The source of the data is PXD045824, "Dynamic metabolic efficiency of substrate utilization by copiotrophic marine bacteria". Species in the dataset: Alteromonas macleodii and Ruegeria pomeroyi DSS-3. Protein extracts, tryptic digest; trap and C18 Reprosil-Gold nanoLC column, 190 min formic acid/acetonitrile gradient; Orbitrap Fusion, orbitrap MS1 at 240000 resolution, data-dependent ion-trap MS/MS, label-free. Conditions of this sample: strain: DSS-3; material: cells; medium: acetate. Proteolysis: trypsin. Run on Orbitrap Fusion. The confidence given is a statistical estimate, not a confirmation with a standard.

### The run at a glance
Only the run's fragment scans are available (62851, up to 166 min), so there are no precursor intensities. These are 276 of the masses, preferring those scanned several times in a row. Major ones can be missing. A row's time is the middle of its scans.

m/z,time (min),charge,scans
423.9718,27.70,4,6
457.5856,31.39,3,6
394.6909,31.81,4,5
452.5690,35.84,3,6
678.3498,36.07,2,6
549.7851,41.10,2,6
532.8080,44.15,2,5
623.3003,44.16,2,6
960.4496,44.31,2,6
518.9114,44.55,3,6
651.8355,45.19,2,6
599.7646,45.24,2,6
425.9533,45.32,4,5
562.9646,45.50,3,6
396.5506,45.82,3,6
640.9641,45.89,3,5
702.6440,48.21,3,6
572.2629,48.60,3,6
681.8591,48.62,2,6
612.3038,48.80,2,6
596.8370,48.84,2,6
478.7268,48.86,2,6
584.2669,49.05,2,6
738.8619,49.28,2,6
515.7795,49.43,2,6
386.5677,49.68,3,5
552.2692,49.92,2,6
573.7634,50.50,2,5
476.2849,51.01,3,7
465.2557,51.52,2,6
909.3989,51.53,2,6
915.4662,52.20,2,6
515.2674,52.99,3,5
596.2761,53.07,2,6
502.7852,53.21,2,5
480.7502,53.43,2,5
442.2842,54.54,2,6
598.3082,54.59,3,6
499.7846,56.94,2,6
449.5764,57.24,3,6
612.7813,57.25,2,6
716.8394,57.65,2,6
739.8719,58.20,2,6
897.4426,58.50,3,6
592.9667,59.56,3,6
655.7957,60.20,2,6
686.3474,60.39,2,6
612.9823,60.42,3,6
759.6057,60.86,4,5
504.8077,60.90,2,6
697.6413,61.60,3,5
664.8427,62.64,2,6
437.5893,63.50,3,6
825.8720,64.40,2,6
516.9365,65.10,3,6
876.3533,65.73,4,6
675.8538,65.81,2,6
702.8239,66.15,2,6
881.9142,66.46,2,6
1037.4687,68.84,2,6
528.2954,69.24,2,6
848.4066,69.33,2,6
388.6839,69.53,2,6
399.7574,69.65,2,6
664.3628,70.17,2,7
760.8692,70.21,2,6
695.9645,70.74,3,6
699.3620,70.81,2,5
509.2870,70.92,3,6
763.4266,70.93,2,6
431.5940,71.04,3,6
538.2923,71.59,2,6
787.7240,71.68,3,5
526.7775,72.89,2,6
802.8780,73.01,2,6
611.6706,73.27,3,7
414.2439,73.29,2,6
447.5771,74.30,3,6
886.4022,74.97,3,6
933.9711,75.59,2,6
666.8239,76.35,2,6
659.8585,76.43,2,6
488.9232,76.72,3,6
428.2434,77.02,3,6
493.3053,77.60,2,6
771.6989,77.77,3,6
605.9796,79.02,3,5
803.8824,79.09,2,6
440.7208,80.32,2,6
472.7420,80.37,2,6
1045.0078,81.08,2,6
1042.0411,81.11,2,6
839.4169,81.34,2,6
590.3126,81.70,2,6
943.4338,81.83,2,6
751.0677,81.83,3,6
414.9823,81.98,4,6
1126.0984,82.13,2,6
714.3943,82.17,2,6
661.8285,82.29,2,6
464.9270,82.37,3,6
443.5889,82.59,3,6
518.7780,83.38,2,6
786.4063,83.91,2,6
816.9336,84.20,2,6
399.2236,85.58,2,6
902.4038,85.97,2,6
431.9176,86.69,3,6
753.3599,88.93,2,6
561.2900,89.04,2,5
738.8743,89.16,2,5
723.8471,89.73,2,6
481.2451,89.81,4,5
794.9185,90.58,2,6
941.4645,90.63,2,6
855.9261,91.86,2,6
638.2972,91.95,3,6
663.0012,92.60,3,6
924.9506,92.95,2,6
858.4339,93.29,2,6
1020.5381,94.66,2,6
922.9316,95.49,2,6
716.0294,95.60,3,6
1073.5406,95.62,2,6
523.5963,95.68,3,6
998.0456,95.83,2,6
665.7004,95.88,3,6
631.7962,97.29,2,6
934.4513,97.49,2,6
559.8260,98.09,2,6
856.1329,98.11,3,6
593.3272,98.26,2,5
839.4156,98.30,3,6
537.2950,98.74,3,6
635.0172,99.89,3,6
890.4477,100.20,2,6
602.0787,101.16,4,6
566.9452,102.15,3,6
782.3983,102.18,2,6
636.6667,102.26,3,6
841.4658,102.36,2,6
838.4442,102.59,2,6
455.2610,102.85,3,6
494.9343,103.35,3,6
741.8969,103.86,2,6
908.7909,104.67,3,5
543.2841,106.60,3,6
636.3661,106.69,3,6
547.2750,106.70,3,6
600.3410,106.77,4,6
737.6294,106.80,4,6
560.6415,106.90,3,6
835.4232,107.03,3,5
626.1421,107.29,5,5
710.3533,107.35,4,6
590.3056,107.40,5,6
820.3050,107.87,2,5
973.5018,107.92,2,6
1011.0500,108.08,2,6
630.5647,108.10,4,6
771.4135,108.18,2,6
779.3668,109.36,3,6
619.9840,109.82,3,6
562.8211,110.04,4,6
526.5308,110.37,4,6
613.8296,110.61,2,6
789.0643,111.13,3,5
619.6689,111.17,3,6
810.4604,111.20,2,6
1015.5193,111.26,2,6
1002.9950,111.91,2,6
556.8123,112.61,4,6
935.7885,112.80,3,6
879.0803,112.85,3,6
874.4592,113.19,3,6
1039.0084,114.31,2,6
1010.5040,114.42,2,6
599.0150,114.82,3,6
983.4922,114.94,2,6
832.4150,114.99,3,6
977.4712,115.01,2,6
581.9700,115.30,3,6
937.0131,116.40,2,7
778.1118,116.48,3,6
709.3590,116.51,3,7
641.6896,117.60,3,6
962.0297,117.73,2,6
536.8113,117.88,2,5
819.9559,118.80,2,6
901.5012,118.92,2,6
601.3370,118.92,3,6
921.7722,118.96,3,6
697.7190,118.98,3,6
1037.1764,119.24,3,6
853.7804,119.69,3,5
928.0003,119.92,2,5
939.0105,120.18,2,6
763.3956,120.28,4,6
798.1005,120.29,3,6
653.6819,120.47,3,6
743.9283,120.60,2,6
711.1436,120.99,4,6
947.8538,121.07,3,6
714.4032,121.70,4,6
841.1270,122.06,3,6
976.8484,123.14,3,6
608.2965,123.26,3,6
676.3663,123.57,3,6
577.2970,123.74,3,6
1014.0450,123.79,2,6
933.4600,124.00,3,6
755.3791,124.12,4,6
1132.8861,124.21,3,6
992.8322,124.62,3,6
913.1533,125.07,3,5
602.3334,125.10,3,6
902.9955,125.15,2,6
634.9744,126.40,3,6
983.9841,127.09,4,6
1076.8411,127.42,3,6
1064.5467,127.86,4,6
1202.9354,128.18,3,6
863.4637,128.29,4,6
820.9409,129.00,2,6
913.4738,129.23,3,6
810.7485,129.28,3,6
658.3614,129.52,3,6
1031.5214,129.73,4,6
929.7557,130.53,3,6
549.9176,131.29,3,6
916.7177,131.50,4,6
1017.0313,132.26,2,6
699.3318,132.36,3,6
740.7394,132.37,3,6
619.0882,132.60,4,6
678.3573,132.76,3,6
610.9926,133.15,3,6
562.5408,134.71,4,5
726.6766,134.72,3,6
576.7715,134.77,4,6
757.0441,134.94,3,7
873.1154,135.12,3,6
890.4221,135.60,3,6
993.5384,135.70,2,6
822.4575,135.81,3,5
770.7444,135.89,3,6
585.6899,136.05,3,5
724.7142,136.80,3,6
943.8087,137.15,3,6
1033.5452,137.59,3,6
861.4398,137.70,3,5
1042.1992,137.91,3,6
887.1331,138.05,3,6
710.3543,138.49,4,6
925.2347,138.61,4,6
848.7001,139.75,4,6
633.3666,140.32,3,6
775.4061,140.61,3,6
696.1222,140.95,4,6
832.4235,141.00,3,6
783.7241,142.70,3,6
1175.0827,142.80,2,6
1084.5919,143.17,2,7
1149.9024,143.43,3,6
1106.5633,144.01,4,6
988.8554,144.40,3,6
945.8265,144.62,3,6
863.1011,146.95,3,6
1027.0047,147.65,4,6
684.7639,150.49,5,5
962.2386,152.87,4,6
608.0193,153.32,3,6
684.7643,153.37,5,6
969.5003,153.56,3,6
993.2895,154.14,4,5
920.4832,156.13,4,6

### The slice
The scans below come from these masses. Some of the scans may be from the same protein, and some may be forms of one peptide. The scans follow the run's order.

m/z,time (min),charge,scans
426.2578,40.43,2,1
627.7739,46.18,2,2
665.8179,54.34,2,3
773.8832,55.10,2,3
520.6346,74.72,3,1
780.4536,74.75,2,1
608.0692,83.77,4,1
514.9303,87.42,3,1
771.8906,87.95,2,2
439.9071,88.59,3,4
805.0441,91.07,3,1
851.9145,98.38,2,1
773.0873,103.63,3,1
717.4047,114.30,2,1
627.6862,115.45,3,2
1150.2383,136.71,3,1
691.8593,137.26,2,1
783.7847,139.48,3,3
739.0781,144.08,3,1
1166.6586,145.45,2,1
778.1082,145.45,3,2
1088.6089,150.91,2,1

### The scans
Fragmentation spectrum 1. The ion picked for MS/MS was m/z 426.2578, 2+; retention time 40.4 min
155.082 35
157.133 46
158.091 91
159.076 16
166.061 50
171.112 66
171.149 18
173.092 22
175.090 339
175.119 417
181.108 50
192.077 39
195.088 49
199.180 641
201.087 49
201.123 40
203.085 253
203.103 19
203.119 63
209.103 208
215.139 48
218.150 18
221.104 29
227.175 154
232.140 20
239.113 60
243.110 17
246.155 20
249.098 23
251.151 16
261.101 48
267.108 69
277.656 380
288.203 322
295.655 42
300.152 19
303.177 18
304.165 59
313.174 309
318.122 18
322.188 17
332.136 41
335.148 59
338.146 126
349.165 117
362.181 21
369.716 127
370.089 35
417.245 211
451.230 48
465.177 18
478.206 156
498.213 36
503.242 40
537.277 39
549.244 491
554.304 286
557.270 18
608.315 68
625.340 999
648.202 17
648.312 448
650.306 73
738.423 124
Putative peptide: LIAHELR
How sure: 99%
Fragment annotation:
- 175.12: y1
- 288.20: y2
- 417.25: y3
- 554.30: y4
- 277.66: y4++
- 625.34: y5
- 313.17: y5++
- 738.42: y6
- 369.72: y6++
- 227.18: b2
- 158.09: y1-NH3
- 537.28: y4-NH3
- 608.32: y5-NH3
- 304.17: y5-H2O++
- 199.18: a2
- 181.11: int AH-CO
- 209.10: int AH
- 239.11: int HE-CO
- 249.10: int HE-H2O
- 267.11: int HE
- 322.19: int IAH
- 338.15: int AHE
- 451.23: int IAHE

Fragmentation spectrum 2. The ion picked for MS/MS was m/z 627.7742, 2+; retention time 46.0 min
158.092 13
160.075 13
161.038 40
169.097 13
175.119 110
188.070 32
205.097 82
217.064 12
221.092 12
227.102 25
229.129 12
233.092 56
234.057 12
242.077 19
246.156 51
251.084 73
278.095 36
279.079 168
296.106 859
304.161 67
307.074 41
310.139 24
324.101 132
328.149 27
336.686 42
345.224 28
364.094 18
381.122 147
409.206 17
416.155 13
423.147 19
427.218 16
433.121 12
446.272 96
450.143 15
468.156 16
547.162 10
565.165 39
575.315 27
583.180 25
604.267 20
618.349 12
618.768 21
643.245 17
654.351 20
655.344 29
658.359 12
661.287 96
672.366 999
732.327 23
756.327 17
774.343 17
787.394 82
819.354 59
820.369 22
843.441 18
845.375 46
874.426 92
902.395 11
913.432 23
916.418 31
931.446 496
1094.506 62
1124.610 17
Putative peptide: C[+57.0215]YGSDPETVAR
How sure: 99%
Fragment annotation:
- 175.12: y1
- 246.16: y2
- 345.22: y3
- 446.27: y4
- 575.32: y5
- 672.37: y6
- 336.69: y6++
- 787.39: y7
- 874.43: y8
- 931.45: y9
- 1094.51: y10
- 324.10: b2
- 381.12: b3
- 468.16: b4
- 583.18: b5
- 158.09: y1-NH3
- 229.13: y2-NH3
- 654.35: y6-H2O
- 655.34: y6-NH3
- 913.43: y9-H2O
- 450.14: b4-H2O
- 565.17: b5-H2O
- 296.11: a2
- 618.77: prec-H2O++
- 221.09: int YG
- 227.10: int PE
- 310.14: int PET-H2O
- 328.15: int PET
- 427.22: int PETV
Looks chimeric with: DYHGSTLAAM[+15.9949]SAGGQDER, charge 3, m/z 627.94; its peaks: y2 304.16, b3 416.16, y5 604.27, y6 661.29, y7 732.33, b7 774.34, y8 819.35, b8 845.38, b9 916.42

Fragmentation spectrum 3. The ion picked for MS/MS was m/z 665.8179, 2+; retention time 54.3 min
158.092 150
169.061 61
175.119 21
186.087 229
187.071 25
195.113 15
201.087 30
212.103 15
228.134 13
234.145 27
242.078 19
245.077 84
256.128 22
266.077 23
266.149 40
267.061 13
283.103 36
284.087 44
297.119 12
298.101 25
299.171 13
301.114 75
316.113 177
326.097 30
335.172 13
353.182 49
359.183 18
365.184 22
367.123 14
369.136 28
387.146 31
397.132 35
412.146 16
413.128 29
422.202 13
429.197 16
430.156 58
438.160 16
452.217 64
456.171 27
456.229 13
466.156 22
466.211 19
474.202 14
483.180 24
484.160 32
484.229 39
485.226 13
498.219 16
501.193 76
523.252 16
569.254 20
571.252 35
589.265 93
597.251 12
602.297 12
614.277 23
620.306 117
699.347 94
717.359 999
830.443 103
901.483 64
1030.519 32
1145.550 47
Putative peptide: NADEALPPASMSK
How sure: 99%
Fragment annotation:
- 234.15: y2
- 365.18: y3
- 452.22: y4
- 523.25: y5
- 620.31: y6
- 717.36: y7
- 359.18: y7++
- 830.44: y8
- 901.48: y9
- 1030.52: y10
- 1145.55: y11
- 186.09: b2
- 301.11: b3
- 430.16: b4
- 501.19: b5
- 614.28: b6
- 602.30: y6-H2O
- 699.35: y7-H2O
- 169.06: b2-NH3
- 283.10: b3-H2O
- 284.09: b3-NH3
- 412.15: b4-H2O
- 413.13: b4-NH3
- 483.18: b5-H2O
- 597.25: b6-NH3
- 158.09: a2
- 187.07: int AD
- 195.11: int PP
- 201.09: int EA
- 245.08: int DE
- 256.13: int PAS
- 266.15: int PPA
- 298.10: int ADE-H2O
- 316.11: int ADE
- 353.18: int PPAS
- 429.20: int DEAL
- 474.20: int PASMS
- 571.25: int PPASMS

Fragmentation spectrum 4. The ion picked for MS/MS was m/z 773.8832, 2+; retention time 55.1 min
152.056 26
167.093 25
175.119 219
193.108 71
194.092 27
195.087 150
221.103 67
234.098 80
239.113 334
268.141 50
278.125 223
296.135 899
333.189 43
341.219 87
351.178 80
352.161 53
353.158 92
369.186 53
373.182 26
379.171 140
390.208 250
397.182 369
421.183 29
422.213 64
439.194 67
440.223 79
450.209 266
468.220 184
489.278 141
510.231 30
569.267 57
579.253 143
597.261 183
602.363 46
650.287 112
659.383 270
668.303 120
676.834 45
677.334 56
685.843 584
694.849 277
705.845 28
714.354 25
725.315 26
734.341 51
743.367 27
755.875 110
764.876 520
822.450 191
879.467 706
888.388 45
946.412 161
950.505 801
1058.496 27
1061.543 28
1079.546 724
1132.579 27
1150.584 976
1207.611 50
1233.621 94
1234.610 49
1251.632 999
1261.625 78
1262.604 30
Putative peptide: TGHTAEAGYGLVGSAR
How sure: 99%
Fragment annotation:
- 175.12: y1
- 333.19: y3
- 390.21: y4
- 489.28: y5
- 602.36: y6
- 659.38: y7
- 822.45: y8
- 879.47: y9
- 950.51: y10
- 1079.55: y11
- 1150.58: y12
- 1251.63: y13
- 694.85: y14++
- 296.14: b3
- 397.18: b4
- 468.22: b5
- 597.26: b6
- 668.30: b7
- 725.32: b8
- 888.39: b9
- 1058.50: b11
- 373.18: y4-NH3
- 1061.54: y11-H2O
- 1132.58: y12-H2O
- 1233.62: y13-H2O
- 1234.61: y13-NH3
- 685.84: y14-H2O++
- 714.35: y15-H2O++
- 278.13: b3-H2O
- 379.17: b4-H2O
- 450.21: b5-H2O
- 579.25: b6-H2O
- 650.29: b7-H2O
- 268.14: a3
- 369.19: a4
- 440.22: a5
- 569.27: a6
- 764.88: prec-H2O++
- 167.09: int GH-CO
- 195.09: int GH
- 221.10: int HT-H2O
- 239.11: int HT
- 439.19: int HTAE

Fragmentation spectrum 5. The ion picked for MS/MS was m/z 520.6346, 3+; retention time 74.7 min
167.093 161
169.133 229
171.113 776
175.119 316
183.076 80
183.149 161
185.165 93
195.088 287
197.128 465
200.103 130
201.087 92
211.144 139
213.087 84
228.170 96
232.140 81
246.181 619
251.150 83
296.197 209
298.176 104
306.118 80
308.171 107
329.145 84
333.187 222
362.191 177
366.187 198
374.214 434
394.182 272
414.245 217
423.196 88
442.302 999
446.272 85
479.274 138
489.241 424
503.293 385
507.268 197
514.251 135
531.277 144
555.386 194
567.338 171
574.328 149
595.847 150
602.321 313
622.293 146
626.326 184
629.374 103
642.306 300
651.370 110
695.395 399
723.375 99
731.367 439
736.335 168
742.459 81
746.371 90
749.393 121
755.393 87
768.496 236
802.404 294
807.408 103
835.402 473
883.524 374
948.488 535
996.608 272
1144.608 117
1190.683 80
Putative peptide: AVAQGHLDGGVLPVVK
How sure: 99%
Fragment annotation:
- 246.18: y2
- 442.30: y4
- 555.39: y5
- 768.50: y8
- 883.52: y9
- 996.61: y10
- 567.34: y11++
- 1190.68: y12
- 595.85: y12++
- 695.40: y14++
- 171.11: b2
- 228.17: y2-H2O
- 651.37: y13-NH3++
- 296.20: int PVV
- 308.17: int GHL
- 329.15: int DGGV
- 394.18: int AQGH
- 423.20: int GHLD
Looks chimeric with: PLSSEQLAEIDAQR, charge 3, m/z 519.60; its peaks: y1 175.12, b2 211.14, b3 298.18, y3 374.21, y4 489.24, b5 514.25, y5 602.32, b6 642.31, y6 731.37, b7 755.39, y7 802.40

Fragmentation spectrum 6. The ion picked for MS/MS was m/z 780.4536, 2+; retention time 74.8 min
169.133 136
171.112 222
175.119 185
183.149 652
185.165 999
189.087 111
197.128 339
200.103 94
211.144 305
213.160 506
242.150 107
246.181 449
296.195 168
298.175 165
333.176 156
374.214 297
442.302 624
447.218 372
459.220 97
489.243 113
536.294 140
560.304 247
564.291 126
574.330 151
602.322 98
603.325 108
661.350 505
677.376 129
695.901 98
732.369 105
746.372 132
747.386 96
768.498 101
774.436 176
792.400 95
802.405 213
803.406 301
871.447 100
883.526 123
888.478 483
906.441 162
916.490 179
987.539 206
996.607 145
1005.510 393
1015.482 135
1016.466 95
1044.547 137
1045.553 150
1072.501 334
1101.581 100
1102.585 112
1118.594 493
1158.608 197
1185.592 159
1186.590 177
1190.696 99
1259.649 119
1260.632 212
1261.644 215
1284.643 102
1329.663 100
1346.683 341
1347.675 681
The same neutral mass as scan 5, in a different charge state and at about the same time. The peaks in common include that scan's b2, y2, y4, y8, y9, y10 and y12.
Putative peptide: AVAQGHLDGGVLPVVK
How sure: 90%
Fragment annotation:
- 246.18: y2
- 442.30: y4
- 768.50: y8
- 883.53: y9
- 996.61: y10
- 1190.70: y12
- 171.11: b2
- 242.15: b3
- 564.29: b6
- 677.38: b7
- 792.40: b8
- 906.44: b10
- 1005.51: b11
- 1118.59: b12
- 536.29: a6
- 296.20: int PVV
Looks chimeric with: PLSSEQLAEIDAQR, charge 2, m/z 778.90; its peaks: y1 175.12, b2 211.14, b3 298.18, y3 374.21, y4 489.24, y5 602.32, y7 802.41

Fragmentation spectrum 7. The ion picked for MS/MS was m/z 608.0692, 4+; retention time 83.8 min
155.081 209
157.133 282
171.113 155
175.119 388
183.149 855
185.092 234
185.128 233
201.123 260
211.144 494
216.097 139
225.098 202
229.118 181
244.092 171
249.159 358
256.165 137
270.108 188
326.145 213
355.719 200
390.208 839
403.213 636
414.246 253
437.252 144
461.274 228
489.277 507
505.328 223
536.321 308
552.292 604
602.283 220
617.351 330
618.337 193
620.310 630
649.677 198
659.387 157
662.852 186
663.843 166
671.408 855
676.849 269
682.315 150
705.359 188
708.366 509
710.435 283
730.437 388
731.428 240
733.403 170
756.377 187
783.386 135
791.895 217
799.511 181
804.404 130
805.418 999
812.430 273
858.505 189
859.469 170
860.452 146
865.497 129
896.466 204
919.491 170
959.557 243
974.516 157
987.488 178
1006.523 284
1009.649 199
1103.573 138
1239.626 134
Compared with scan 4, the neutral mass is about 882.50 Da heavier. Shared peaks include that scan's y1, y4, y5 and y7.
Putative peptide: LDIGADGLKTGHTAEAGYGLVGSAR
How sure: 90%
Fragment annotation:
- 175.12: y1
- 390.21: y4
- 489.28: y5
- 659.39: y7
- 229.12: b2
- 804.40: b17++
- 805.42: y8-NH3
- 403.21: y8-NH3++
- 201.12: a2
- 216.10: int GSA
- 244.09: int GAD

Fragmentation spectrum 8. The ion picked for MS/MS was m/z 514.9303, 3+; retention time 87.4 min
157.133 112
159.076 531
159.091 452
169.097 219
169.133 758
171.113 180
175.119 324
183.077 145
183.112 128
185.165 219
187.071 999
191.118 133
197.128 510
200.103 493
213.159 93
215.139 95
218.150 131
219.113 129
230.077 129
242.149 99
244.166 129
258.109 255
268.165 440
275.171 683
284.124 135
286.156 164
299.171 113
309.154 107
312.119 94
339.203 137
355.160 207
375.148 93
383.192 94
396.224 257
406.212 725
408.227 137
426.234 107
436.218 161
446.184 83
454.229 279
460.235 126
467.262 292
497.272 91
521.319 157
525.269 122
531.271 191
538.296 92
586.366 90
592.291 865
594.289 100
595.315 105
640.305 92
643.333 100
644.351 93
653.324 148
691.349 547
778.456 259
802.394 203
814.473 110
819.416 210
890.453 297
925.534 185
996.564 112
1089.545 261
Putative peptide: ADAPVAQAQVWMGAK
How sure: 99%
Fragment annotation:
- 218.15: y2
- 275.17: y3
- 406.21: y4
- 592.29: y5
- 819.42: y7
- 890.45: y8
- 1089.55: y10
- 643.33: y12++
- 187.07: b2
- 258.11: b3
- 355.16: b4
- 454.23: b5
- 525.27: b6
- 653.32: b7
- 802.39: y7-NH3
- 436.22: b5-H2O
- 159.08: a2
- 426.23: a5
- 497.27: a6
- 169.10: int AP
- 169.13: int PV-CO
- 171.11: int VA
- 197.13: int PV
- 200.10: int AQ
- 268.17: int APV
- 284.12: int DAP
- 286.16: int VW
- 299.17: int VAQ
- 339.20: int APVA
- 375.15: int WMG
- 383.19: int DAPV
- 396.22: int PVAQ
- 446.18: int WMGA
- 467.26: int PVAQA
- 595.32: int PVAQAQ
- 159.09: imm(W)

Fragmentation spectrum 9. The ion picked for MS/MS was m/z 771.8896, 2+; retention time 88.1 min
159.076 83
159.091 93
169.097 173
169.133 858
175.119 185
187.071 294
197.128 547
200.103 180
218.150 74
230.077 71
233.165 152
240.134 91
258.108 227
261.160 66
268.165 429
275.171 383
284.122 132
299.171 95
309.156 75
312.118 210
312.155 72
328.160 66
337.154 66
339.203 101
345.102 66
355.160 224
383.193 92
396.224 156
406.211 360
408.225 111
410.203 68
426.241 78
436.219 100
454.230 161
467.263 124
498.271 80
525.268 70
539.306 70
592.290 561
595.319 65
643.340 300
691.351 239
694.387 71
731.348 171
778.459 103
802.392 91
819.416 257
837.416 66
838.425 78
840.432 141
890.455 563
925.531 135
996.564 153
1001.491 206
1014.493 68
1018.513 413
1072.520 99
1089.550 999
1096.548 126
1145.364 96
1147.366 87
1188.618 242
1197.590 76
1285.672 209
Same neutral mass as scan 8, in a different charge state. The peaks in common include scan 8's y2, y3, y4, y5, y7, y8, y10 and y12++.
Putative peptide: ADAPVAQAQVWMGAK
How sure: 99%
Fragment annotation:
- 218.15: y2
- 275.17: y3
- 406.21: y4
- 592.29: y5
- 819.42: y7
- 890.46: y8
- 1018.51: y9
- 1089.55: y10
- 1188.62: y11
- 1285.67: y12
- 643.34: y12++
- 187.07: b2
- 258.11: b3
- 355.16: b4
- 454.23: b5
- 525.27: b6
- 802.39: y7-NH3
- 1001.49: y9-NH3
- 1072.52: y10-NH3
- 337.15: b4-H2O
- 436.22: b5-H2O
- 159.08: a2
- 169.10: int AP
- 169.13: int PV-CO
- 197.13: int PV
- 200.10: int AQ
- 268.17: int APV
- 284.12: int DAP
- 299.17: int VAQ
- 328.16: int QAQ
- 339.20: int APVA
- 383.19: int DAPV
- 396.22: int PVAQ
- 467.26: int PVAQA
- 595.32: int PVAQAQ
- 159.09: imm(W)

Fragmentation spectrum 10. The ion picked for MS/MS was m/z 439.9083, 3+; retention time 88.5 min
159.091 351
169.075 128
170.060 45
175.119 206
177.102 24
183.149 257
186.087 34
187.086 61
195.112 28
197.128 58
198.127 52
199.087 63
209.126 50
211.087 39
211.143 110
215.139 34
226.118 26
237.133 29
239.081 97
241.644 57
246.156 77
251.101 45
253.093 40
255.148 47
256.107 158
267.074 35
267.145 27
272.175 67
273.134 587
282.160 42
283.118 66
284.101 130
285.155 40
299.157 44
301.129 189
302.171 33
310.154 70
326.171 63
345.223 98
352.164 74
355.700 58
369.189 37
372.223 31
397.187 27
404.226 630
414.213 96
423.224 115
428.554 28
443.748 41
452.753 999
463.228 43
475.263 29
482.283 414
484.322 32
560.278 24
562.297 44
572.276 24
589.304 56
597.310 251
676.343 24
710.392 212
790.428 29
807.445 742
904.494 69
Putative peptide: NWLPPLDHVAR
How sure: 99%
Fragment annotation:
- 175.12: y1
- 246.16: y2
- 345.22: y3
- 482.28: y4
- 241.64: y4++
- 597.31: y5
- 299.16: y5++
- 710.39: y6
- 355.70: y6++
- 807.45: y7
- 404.23: y7++
- 904.49: y8
- 452.75: y8++
- 302.17: y8+++
- 301.13: b2
- 414.21: b3
- 443.75: y8-H2O++
- 283.12: b2-H2O
- 284.10: b2-NH3
- 397.19: b3-NH3
- 273.13: a2
- 183.15: int LP-CO
- 195.11: int PP
- 211.14: int LP
- 237.13: int HV
- 253.09: int DH
- 326.17: int PLD
- 352.16: int DHV
- 423.22: int PPLD
- 463.23: int PLDH
- 560.28: int PPLDH
- 562.30: int PLDHV
- 159.09: imm(W)

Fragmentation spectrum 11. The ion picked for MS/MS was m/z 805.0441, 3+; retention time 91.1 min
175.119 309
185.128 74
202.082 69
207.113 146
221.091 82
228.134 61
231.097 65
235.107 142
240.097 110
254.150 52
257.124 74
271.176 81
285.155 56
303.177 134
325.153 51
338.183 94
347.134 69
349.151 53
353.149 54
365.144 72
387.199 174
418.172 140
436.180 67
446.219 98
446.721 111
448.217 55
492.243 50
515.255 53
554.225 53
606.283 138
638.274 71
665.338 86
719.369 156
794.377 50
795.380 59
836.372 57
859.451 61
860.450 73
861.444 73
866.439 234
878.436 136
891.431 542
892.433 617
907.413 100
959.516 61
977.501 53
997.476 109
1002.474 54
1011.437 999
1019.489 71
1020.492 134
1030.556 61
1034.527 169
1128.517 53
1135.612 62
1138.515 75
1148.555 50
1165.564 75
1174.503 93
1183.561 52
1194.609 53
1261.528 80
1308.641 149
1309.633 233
Putative peptide: LPVSQHAMSYGGSTMFLNTTDR
How sure: 90%
Fragment annotation:
- 175.12: y1
- 492.24: y4
- 606.28: y5
- 719.37: y6
- 866.44: y7
- 997.48: y8

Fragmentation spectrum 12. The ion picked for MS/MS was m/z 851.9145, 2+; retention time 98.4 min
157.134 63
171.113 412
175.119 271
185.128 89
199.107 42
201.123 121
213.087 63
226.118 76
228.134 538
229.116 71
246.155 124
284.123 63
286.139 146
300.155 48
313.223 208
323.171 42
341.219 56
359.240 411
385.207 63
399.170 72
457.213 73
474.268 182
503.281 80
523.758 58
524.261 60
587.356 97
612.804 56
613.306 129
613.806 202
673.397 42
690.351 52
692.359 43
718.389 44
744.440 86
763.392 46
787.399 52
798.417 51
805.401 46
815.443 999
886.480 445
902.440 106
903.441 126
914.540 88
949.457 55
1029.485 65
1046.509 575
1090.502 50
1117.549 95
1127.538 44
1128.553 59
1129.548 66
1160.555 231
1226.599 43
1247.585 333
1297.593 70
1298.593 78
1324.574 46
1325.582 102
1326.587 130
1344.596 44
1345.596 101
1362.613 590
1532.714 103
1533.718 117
Putative peptide: AVGIDSNC[+57.0215]APMLDLAR
How sure: 99%
Fragment annotation:
- 175.12: y1
- 246.16: y2
- 359.24: y3
- 474.27: y4
- 587.36: y5
- 718.39: y6
- 815.44: y7
- 886.48: y8
- 1046.51: y9
- 523.76: y9++
- 1160.56: y10
- 1247.59: y11
- 1362.61: y12
- 1532.71: y14
- 171.11: b2
- 228.13: b3
- 341.22: b4
- 1344.60: b13
- 798.42: y7-NH3
- 1029.49: y9-NH3
- 1345.60: y12-NH3
- 1326.59: b13-H2O
- 313.22: a4
- 157.13: int LA-CO
- 185.13: int LA
- 201.12: int ID-CO
- 229.12: int ID
- 286.14: int GID
- 300.16: int DLA
- 385.21: int VGID
- 457.21: int PMLD
- 524.26: y9++ isotope
- 1533.72: y14 isotope

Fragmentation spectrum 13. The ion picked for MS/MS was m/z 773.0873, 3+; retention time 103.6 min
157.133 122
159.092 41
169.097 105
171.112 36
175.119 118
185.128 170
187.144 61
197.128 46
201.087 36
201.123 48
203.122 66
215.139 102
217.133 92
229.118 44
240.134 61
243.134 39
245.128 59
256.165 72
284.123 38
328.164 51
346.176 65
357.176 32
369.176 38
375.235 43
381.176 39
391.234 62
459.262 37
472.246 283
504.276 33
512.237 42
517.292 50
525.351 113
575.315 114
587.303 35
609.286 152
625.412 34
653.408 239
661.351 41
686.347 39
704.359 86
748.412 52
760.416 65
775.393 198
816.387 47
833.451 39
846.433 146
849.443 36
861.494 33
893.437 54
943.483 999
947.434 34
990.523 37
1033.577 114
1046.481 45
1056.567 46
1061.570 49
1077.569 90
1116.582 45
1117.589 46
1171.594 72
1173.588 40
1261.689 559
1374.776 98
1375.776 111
Putative peptide: ALALRQPPGELDIPAAEAELSR
How sure: 99%
Fragment annotation:
- 175.12: y1
- 375.24: y3
- 504.28: y4
- 575.32: y5
- 704.36: y6
- 775.39: y7
- 846.43: y8
- 943.48: y9
- 472.25: y9++
- 1056.57: y10
- 1171.59: y11
- 185.13: b2
- 256.17: b3
- 525.35: b5
- 653.41: b6
- 1033.58: b10
- 517.29: b10++
- 1261.69: b12
- 1374.78: b13
- 686.35: y6-H2O
- 157.13: a2
- 625.41: a6
- 169.10: int PA
- 201.09: int AE
- 201.12: int LS
- 215.14: int EL-CO
- 229.12: int LD
- 240.13: int PAA
- 243.13: int EL
- 284.12: int PGE
- 369.18: int PAAE
- 381.18: int PPGE
- 512.24: int PGELD
- 609.29: int PPGELD
- 1375.78: b13 isotope

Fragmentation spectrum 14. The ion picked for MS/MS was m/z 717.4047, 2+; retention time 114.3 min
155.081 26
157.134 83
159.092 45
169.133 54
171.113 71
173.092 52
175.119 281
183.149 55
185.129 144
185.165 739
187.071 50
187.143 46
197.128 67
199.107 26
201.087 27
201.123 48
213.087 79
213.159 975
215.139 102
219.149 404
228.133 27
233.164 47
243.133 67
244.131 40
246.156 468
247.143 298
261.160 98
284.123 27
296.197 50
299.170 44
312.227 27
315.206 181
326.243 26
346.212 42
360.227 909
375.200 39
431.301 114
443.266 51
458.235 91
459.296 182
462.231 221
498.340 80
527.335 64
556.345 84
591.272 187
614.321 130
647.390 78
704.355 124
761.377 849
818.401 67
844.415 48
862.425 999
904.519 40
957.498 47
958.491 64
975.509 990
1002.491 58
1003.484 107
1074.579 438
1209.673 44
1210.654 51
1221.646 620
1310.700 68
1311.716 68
Putative peptide: VIFVLTGLESEAR
How sure: 99%
Fragment annotation:
- 175.12: y1
- 246.16: y2
- 375.20: y3
- 462.23: y4
- 591.27: y5
- 704.36: y6
- 761.38: y7
- 862.43: y8
- 975.51: y9
- 1074.58: y10
- 1221.65: y11
- 213.16: b2
- 360.23: b3
- 459.30: b4
- 844.42: y8-H2O
- 957.50: y9-H2O
- 958.49: y9-NH3
- 185.17: a2
- 431.30: a4
- 171.11: int GL
- 173.09: int EA-CO
- 187.14: int LT-CO
- 197.13: int LT-H2O
- 201.09: int EA
- 215.14: int LT
- 219.15: int FV-CO
- 233.16: int IF-CO
- 243.13: int LE
- 247.14: int FV
- 261.16: int IF

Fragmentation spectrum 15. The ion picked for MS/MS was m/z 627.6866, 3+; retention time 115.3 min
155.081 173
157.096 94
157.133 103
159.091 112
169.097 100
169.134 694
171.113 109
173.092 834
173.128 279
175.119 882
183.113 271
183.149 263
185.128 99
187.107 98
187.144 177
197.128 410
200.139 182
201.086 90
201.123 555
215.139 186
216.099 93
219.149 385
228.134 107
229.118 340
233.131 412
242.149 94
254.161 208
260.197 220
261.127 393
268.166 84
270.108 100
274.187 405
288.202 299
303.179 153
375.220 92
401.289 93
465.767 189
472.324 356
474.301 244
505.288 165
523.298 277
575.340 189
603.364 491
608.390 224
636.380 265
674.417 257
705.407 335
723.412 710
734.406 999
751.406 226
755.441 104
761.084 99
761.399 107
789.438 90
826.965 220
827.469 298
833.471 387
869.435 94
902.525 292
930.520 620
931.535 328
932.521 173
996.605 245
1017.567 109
Putative peptide: IDPRPATISPVMMALIR
How sure: 99%
Fragment annotation:
- 175.12: y1
- 288.20: y2
- 401.29: y3
- 472.32: y4
- 603.36: y5
- 734.41: y6
- 833.47: y7
- 930.52: y8
- 465.77: y8++
- 1017.57: y9
- 826.97: y15++
- 229.12: b2
- 751.41: b7
- 201.12: a2
- 723.41: a7
- 523.30: int PRPAT
- 636.38: int PRPATI
- 827.47: y15++ isotope

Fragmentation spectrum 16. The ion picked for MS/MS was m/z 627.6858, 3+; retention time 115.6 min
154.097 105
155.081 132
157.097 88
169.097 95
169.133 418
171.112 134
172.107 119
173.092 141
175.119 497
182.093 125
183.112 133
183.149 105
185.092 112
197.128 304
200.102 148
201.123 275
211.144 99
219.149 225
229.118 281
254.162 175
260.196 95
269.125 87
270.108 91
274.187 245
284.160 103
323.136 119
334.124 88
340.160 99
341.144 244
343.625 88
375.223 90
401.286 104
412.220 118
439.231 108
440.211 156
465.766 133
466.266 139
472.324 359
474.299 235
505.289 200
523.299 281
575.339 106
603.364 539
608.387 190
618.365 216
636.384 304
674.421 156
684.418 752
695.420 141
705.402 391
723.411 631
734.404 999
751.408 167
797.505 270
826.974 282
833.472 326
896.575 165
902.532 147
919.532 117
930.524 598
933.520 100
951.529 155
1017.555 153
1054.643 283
The same precursor as scan 15 and at about the same time. Shared peaks include that scan's y4, y5, y6, y7, y8, y8++, y9 and y15++.
Putative peptide: IDPRPATISPVMMALIR
How sure: 99%
Fragment annotation:
- 175.12: y1
- 401.29: y3
- 472.32: y4
- 603.36: y5
- 734.40: y6
- 833.47: y7
- 930.52: y8
- 465.77: y8++
- 1017.56: y9
- 826.97: y15++
- 229.12: b2
- 751.41: b7
- 951.53: b9
- 933.52: b9-H2O
- 201.12: a2
- 723.41: a7
- 284.16: int SPV
- 334.12: int MMA
- 523.30: int PRPAT
- 636.38: int PRPATI
- 466.27: y8++ isotope
Looks chimeric with: QASAVIPLLWR, charge 2, m/z 627.37; its peaks: b2 200.10, y5 684.42, y6 797.51, y7 896.58, y9 1054.64

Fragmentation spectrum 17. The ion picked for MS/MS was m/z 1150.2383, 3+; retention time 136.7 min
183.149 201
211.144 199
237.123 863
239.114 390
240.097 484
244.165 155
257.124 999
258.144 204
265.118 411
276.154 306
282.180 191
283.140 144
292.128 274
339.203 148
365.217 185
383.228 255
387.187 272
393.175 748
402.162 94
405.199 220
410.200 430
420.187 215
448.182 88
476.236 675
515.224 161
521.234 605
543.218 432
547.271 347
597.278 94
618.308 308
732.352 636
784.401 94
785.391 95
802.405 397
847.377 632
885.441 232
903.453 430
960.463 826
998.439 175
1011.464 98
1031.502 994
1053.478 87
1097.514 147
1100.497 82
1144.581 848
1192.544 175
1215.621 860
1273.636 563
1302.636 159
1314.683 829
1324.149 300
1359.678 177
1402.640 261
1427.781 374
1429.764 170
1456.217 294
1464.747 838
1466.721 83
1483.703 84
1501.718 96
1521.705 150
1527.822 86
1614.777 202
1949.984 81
Putative peptide: not identified

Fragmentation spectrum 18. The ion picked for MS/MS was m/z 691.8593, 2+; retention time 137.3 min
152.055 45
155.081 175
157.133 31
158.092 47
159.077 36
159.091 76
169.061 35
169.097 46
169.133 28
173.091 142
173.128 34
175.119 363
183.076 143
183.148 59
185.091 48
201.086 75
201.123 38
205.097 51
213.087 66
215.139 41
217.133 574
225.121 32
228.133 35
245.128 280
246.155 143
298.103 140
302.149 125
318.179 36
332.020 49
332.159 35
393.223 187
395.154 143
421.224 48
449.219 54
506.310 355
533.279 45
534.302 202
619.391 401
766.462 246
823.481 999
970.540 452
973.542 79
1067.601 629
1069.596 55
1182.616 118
Putative peptide: EADPFGFILFAR
How sure: 99%
Fragment annotation:
- 175.12: y1
- 246.16: y2
- 393.22: y3
- 506.31: y4
- 619.39: y5
- 766.46: y6
- 823.48: y7
- 970.54: y8
- 1067.60: y9
- 534.30: y9++
- 1182.62: y10
- 201.09: b2
- 158.09: y1-NH3
- 183.08: b2-H2O
- 298.10: b3-H2O
- 395.15: b4-H2O
- 173.09: a2
- 185.09: int DP-CO
- 205.10: int FG
- 213.09: int DP
- 217.13: int PF-CO
- 245.13: int PF
- 302.15: int PFG
- 318.18: int GFI
- 449.22: int PFGF

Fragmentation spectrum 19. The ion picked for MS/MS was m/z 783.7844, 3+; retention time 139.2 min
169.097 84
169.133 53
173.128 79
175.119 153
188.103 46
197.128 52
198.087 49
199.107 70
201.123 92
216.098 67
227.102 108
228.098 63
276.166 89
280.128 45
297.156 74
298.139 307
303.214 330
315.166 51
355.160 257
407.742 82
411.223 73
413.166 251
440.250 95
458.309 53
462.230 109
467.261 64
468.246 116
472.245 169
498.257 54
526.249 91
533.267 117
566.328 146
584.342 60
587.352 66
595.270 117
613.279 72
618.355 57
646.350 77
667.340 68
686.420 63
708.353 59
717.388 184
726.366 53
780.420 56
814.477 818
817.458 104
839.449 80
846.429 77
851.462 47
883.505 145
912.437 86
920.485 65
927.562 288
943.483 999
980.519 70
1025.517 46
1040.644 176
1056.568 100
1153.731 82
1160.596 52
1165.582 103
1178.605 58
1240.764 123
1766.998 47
Putative peptide: QSVGLVPAEDLSLLLPVLSDKR
How sure: 99%
Fragment annotation:
- 175.12: y1
- 303.21: y2
- 618.36: y5
- 814.48: y7
- 407.74: y7++
- 927.56: y8
- 1040.64: y9
- 1153.73: y10
- 1240.76: y11
- 883.51: y16++
- 216.10: b2
- 315.17: b3
- 584.34: b6
- 198.09: b2-H2O
- 297.16: b3-H2O
- 298.14: b3-NH3
- 355.16: b4-NH3
- 467.26: b5-H2O
- 468.25: b5-NH3
- 566.33: b6-H2O
- 1178.61: b12-H2O
- 188.10: a2
- 169.10: int PA
- 169.13: int VP-CO
- 173.13: int LS-CO
- 197.13: int VP
- 201.12: int LS
- 413.17: int PAED
- 526.25: int PAEDL
- 613.28: int PAEDLS
Looks chimeric with: SSAPALEQQIASLLPEALAGETR, charge 3, m/z 784.75; its peaks: y2 276.17, y4 462.23, y5 533.27, y6 646.35, y7 717.39, y8 846.43, b9 912.44, y9 943.48, y10 1056.57

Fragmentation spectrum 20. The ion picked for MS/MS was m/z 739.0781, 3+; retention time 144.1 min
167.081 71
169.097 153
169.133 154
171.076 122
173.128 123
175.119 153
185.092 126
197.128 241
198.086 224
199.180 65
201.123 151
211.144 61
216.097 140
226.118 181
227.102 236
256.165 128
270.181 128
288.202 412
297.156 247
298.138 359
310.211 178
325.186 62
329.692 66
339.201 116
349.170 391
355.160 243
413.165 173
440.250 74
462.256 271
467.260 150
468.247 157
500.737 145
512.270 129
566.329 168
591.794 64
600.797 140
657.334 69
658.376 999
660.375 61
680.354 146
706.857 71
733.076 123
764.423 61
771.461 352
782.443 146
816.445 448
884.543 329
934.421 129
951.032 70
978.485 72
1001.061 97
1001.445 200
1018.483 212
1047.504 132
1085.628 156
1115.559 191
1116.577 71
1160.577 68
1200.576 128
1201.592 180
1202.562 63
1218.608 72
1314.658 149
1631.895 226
Putative peptide: QSVGLVPAEDLSLLLPVLSDK and a sodium ion in place of a proton (+21.982 Da), position not fixed by the fragments
How sure: 90%
Fragment annotation:
- 349.17: y3
- 462.26: y4
- 658.38: y6
- 329.69: y6++
- 771.46: y7
- 884.54: y8
- 1631.90: y15
- 816.45: y15++
- 951.03: y18++
- 216.10: b2
- 1018.48: b10
- 198.09: b2-H2O
- 297.16: b3-H2O
- 298.14: b3-NH3
- 355.16: b4-NH3
- 467.26: b5-H2O
- 468.25: b5-NH3
- 566.33: b6-H2O
- 1001.45: b10-NH3
- 1200.58: b12-H2O
- 1314.66: b13-NH3
- 733.08: prec-H2O+++
- 169.10: int PA
- 169.13: int VP-CO
- 173.13: int LS-CO
- 197.13: int VP
- 201.12: int LS
- 211.14: int LP
- 270.18: int VGL
- 310.21: int LVP
- 512.27: int PVLSD

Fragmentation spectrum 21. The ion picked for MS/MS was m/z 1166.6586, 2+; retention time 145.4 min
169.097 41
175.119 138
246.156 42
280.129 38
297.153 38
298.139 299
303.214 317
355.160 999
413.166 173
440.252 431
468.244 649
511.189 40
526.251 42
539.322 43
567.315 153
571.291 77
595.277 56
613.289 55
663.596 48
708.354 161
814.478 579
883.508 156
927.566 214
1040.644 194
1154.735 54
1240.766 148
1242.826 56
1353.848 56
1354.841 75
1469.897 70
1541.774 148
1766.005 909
Against scan 19, this peptide measures about 17.03 Da lighter. Shared peaks include scan 19's y1, y2, y7, y8, y9, y11 and y16++. Shifted by that mass: that scan's b3 to 298.14, b6 to 567.32.
Putative peptide: [-17.0265]-QSVGLVPAEDLSLLLPVLSDKR
How sure: 99%
Fragment annotation:
- 175.12: y1
- 303.21: y2
- 814.48: y7
- 927.57: y8
- 1040.64: y9
- 1240.77: y11
- 1353.85: y12
- 1766.01: y16
- 883.51: y16++
- 298.14: b3
- 355.16: b4
- 468.24: b5
- 567.32: b6
- 280.13: b3-H2O
- 440.25: a5
- 539.32: a6
- 169.10: int PA
- 413.17: int PAED
- 526.25: int PAEDL
- 1354.84: y12 isotope

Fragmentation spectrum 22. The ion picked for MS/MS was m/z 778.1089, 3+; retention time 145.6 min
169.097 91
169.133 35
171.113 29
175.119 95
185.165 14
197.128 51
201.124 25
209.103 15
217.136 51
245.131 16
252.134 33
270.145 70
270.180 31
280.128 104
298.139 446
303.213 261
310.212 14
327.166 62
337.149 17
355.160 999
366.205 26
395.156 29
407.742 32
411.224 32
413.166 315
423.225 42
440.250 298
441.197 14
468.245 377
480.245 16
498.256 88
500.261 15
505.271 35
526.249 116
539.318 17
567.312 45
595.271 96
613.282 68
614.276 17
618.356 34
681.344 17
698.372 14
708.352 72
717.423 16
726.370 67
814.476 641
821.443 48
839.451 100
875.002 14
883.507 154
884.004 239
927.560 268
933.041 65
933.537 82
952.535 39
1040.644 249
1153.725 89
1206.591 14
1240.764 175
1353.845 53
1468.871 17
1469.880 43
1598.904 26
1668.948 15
Same neutral mass as scan 21, at another charge and at about the same time. Shared peaks include that scan's y1, y2, y7, y8, y9, y11, y12 and y16++.
Putative peptide: [-17.0265]-QSVGLVPAEDLSLLLPVLSDKR
How sure: 99%
Fragment annotation:
- 175.12: y1
- 303.21: y2
- 505.27: y4
- 618.36: y5
- 717.42: y6
- 814.48: y7
- 407.74: y7++
- 927.56: y8
- 1040.64: y9
- 1153.73: y10
- 1240.76: y11
- 1353.85: y12
- 1468.87: y13
- 1668.95: y15
- 883.51: y16++
- 933.04: y17++
- 298.14: b3
- 355.16: b4
- 468.25: b5
- 567.31: b6
- 280.13: b3-H2O
- 337.15: b4-H2O
- 270.15: a3
- 327.17: a4
- 440.25: a5
- 539.32: a6
- 169.10: int PA
- 169.13: int VP-CO
- 171.11: int GL
- 197.13: int VP
- 201.12: int LS
- 270.18: int VGL
- 310.21: int LVP
- 413.17: int PAED
- 526.25: int PAEDL
- 613.28: int PAEDLS
- 884.00: y16++ isotope
- 933.54: y17++ isotope

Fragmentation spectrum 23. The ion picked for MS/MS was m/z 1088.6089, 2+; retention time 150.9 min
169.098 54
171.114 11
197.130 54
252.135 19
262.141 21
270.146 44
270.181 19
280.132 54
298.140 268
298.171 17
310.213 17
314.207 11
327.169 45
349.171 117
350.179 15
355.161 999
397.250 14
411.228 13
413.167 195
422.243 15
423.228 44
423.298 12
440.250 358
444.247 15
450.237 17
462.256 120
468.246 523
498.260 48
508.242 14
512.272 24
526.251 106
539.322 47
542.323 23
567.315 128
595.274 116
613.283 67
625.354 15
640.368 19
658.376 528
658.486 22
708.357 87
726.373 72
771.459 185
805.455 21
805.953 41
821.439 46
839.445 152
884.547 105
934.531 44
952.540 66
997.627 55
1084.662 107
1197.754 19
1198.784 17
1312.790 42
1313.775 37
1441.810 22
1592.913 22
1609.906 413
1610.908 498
Against scan 21, the neutral mass is about 156.10 Da lighter. Shared peaks include that scan's b3, b4, b5 and b6. Shifted by that mass: that scan's y7 to 658.38 (y6 here), y8 to 771.46 (y7 here), y9 to 884.55 (y8 here), y11 to 1084.66 (y10 here), y12 to 1197.75 (y11 here).
Putative peptide: [-17.0265]-QSVGLVPAEDLSLLLPVLSDK
How sure: 99%
Fragment annotation:
- 262.14: y2
- 349.17: y3
- 462.26: y4
- 658.38: y6
- 771.46: y7
- 884.55: y8
- 997.63: y9
- 1084.66: y10
- 1197.75: y11
- 1441.81: y13
- 1609.91: y15
- 805.46: y15++
- 298.14: b3
- 355.16: b4
- 468.25: b5
- 567.32: b6
- 444.25: y4-H2O
- 640.37: y6-H2O
- 280.13: b3-H2O
- 450.24: b5-H2O
- 270.15: a3
- 327.17: a4
- 440.25: a5
- 539.32: a6
- 169.10: int PA
- 171.11: int GL
- 197.13: int VP
- 270.18: int VGL
- 310.21: int LVP
- 314.21: int LSL
- 413.17: int PAED
- 423.30: int LLPV
- 512.27: int PVLSD
- 526.25: int PAEDL
- 613.28: int PAEDLS
- 805.95: y15++ isotope
- 1610.91: y15 isotope

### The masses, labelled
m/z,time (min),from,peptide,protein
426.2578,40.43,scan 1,LIAHELR,beta-N-acetylhexosaminidase (Q5LQI8)
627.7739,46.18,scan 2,C[+57.0215]YGSDPETVAR,beta-N-acetylhexosaminidase (Q5LQI8)
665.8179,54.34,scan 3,NADEALPPASMSK,serine-type D-Ala-D-Ala carboxypeptidase (Q5LPW0)
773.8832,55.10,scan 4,TGHTAEAGYGLVGSAR,serine-type D-Ala-D-Ala carboxypeptidase (Q5LPW0)
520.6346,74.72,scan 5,AVAQGHLDGGVLPVVK,beta-N-acetylhexosaminidase (Q5LQI8)
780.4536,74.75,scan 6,AVAQGHLDGGVLPVVK,beta-N-acetylhexosaminidase (Q5LQI8)
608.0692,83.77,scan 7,LDIGADGLKTGHTAEAGYGLVGSAR,serine-type D-Ala-D-Ala carboxypeptidase (Q5LPW0)
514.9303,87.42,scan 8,ADAPVAQAQVWMGAK,serine-type D-Ala-D-Ala carboxypeptidase (Q5LPW0)
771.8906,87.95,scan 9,ADAPVAQAQVWMGAK,serine-type D-Ala-D-Ala carboxypeptidase (Q5LPW0)
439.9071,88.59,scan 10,NWLPPLDHVAR,beta-N-acetylhexosaminidase (Q5LQI8)
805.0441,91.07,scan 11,LPVSQHAMSYGGSTMFLNTTDR,serine-type D-Ala-D-Ala carboxypeptidase (Q5LPW0)
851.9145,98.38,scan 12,AVGIDSNC[+57.0215]APMLDLAR,beta-N-acetylhexosaminidase (Q5LQI8)
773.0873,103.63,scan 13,ALALRQPPGELDIPAAEAELSR,beta-N-acetylhexosaminidase (Q5LQI8)
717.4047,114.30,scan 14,VIFVLTGLESEAR,serine-type D-Ala-D-Ala carboxypeptidase (Q5LPW0)
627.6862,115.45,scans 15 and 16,IDPRPATISPVMMALIR,beta-N-acetylhexosaminidase (Q5LQI8)
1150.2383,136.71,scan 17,unassigned,-
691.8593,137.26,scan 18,EADPFGFILFAR,beta-N-acetylhexosaminidase (Q5LQI8)
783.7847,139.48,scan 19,QSVGLVPAEDLSLLLPVLSDKR,serine-type D-Ala-D-Ala carboxypeptidase (Q5LPW0)
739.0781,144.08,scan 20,QSVGLVPAEDLSLLLPVLSDK + a sodium ion in place of a proton (+21.982 Da) (site open),serine-type D-Ala-D-Ala carboxypeptidase (Q5LPW0)
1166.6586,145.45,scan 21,[-17.0265]-QSVGLVPAEDLSLLLPVLSDKR,serine-type D-Ala-D-Ala carboxypeptidase (Q5LPW0)
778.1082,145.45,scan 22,[-17.0265]-QSVGLVPAEDLSLLLPVLSDKR,serine-type D-Ala-D-Ala carboxypeptidase (Q5LPW0)
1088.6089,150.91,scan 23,[-17.0265]-QSVGLVPAEDLSLLLPVLSDK,serine-type D-Ala-D-Ala carboxypeptidase (Q5LPW0)

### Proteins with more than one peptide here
- Scans 1, 2, 5, 6, 10, 12, 13, 15, 16 and 18: 8 peptides of beta-N-acetylhexosaminidase (SPO2502, Q5LQI8). These scans cover residues 25-36, 80-90, 105-127, 138-148, 152-167, 220-236 and 305-326 of its 335 residues.
- Scans 3, 4, 7, 8, 9, 11, 14, 19, 20, 21, 22 and 23: 8 peptides of serine-type D-Ala-D-Ala carboxypeptidase (SPO2739, Q5LPW0). These scans cover residues 46-58, 80-101, 214-238, 244-256 and 280-316 of its 388 residues.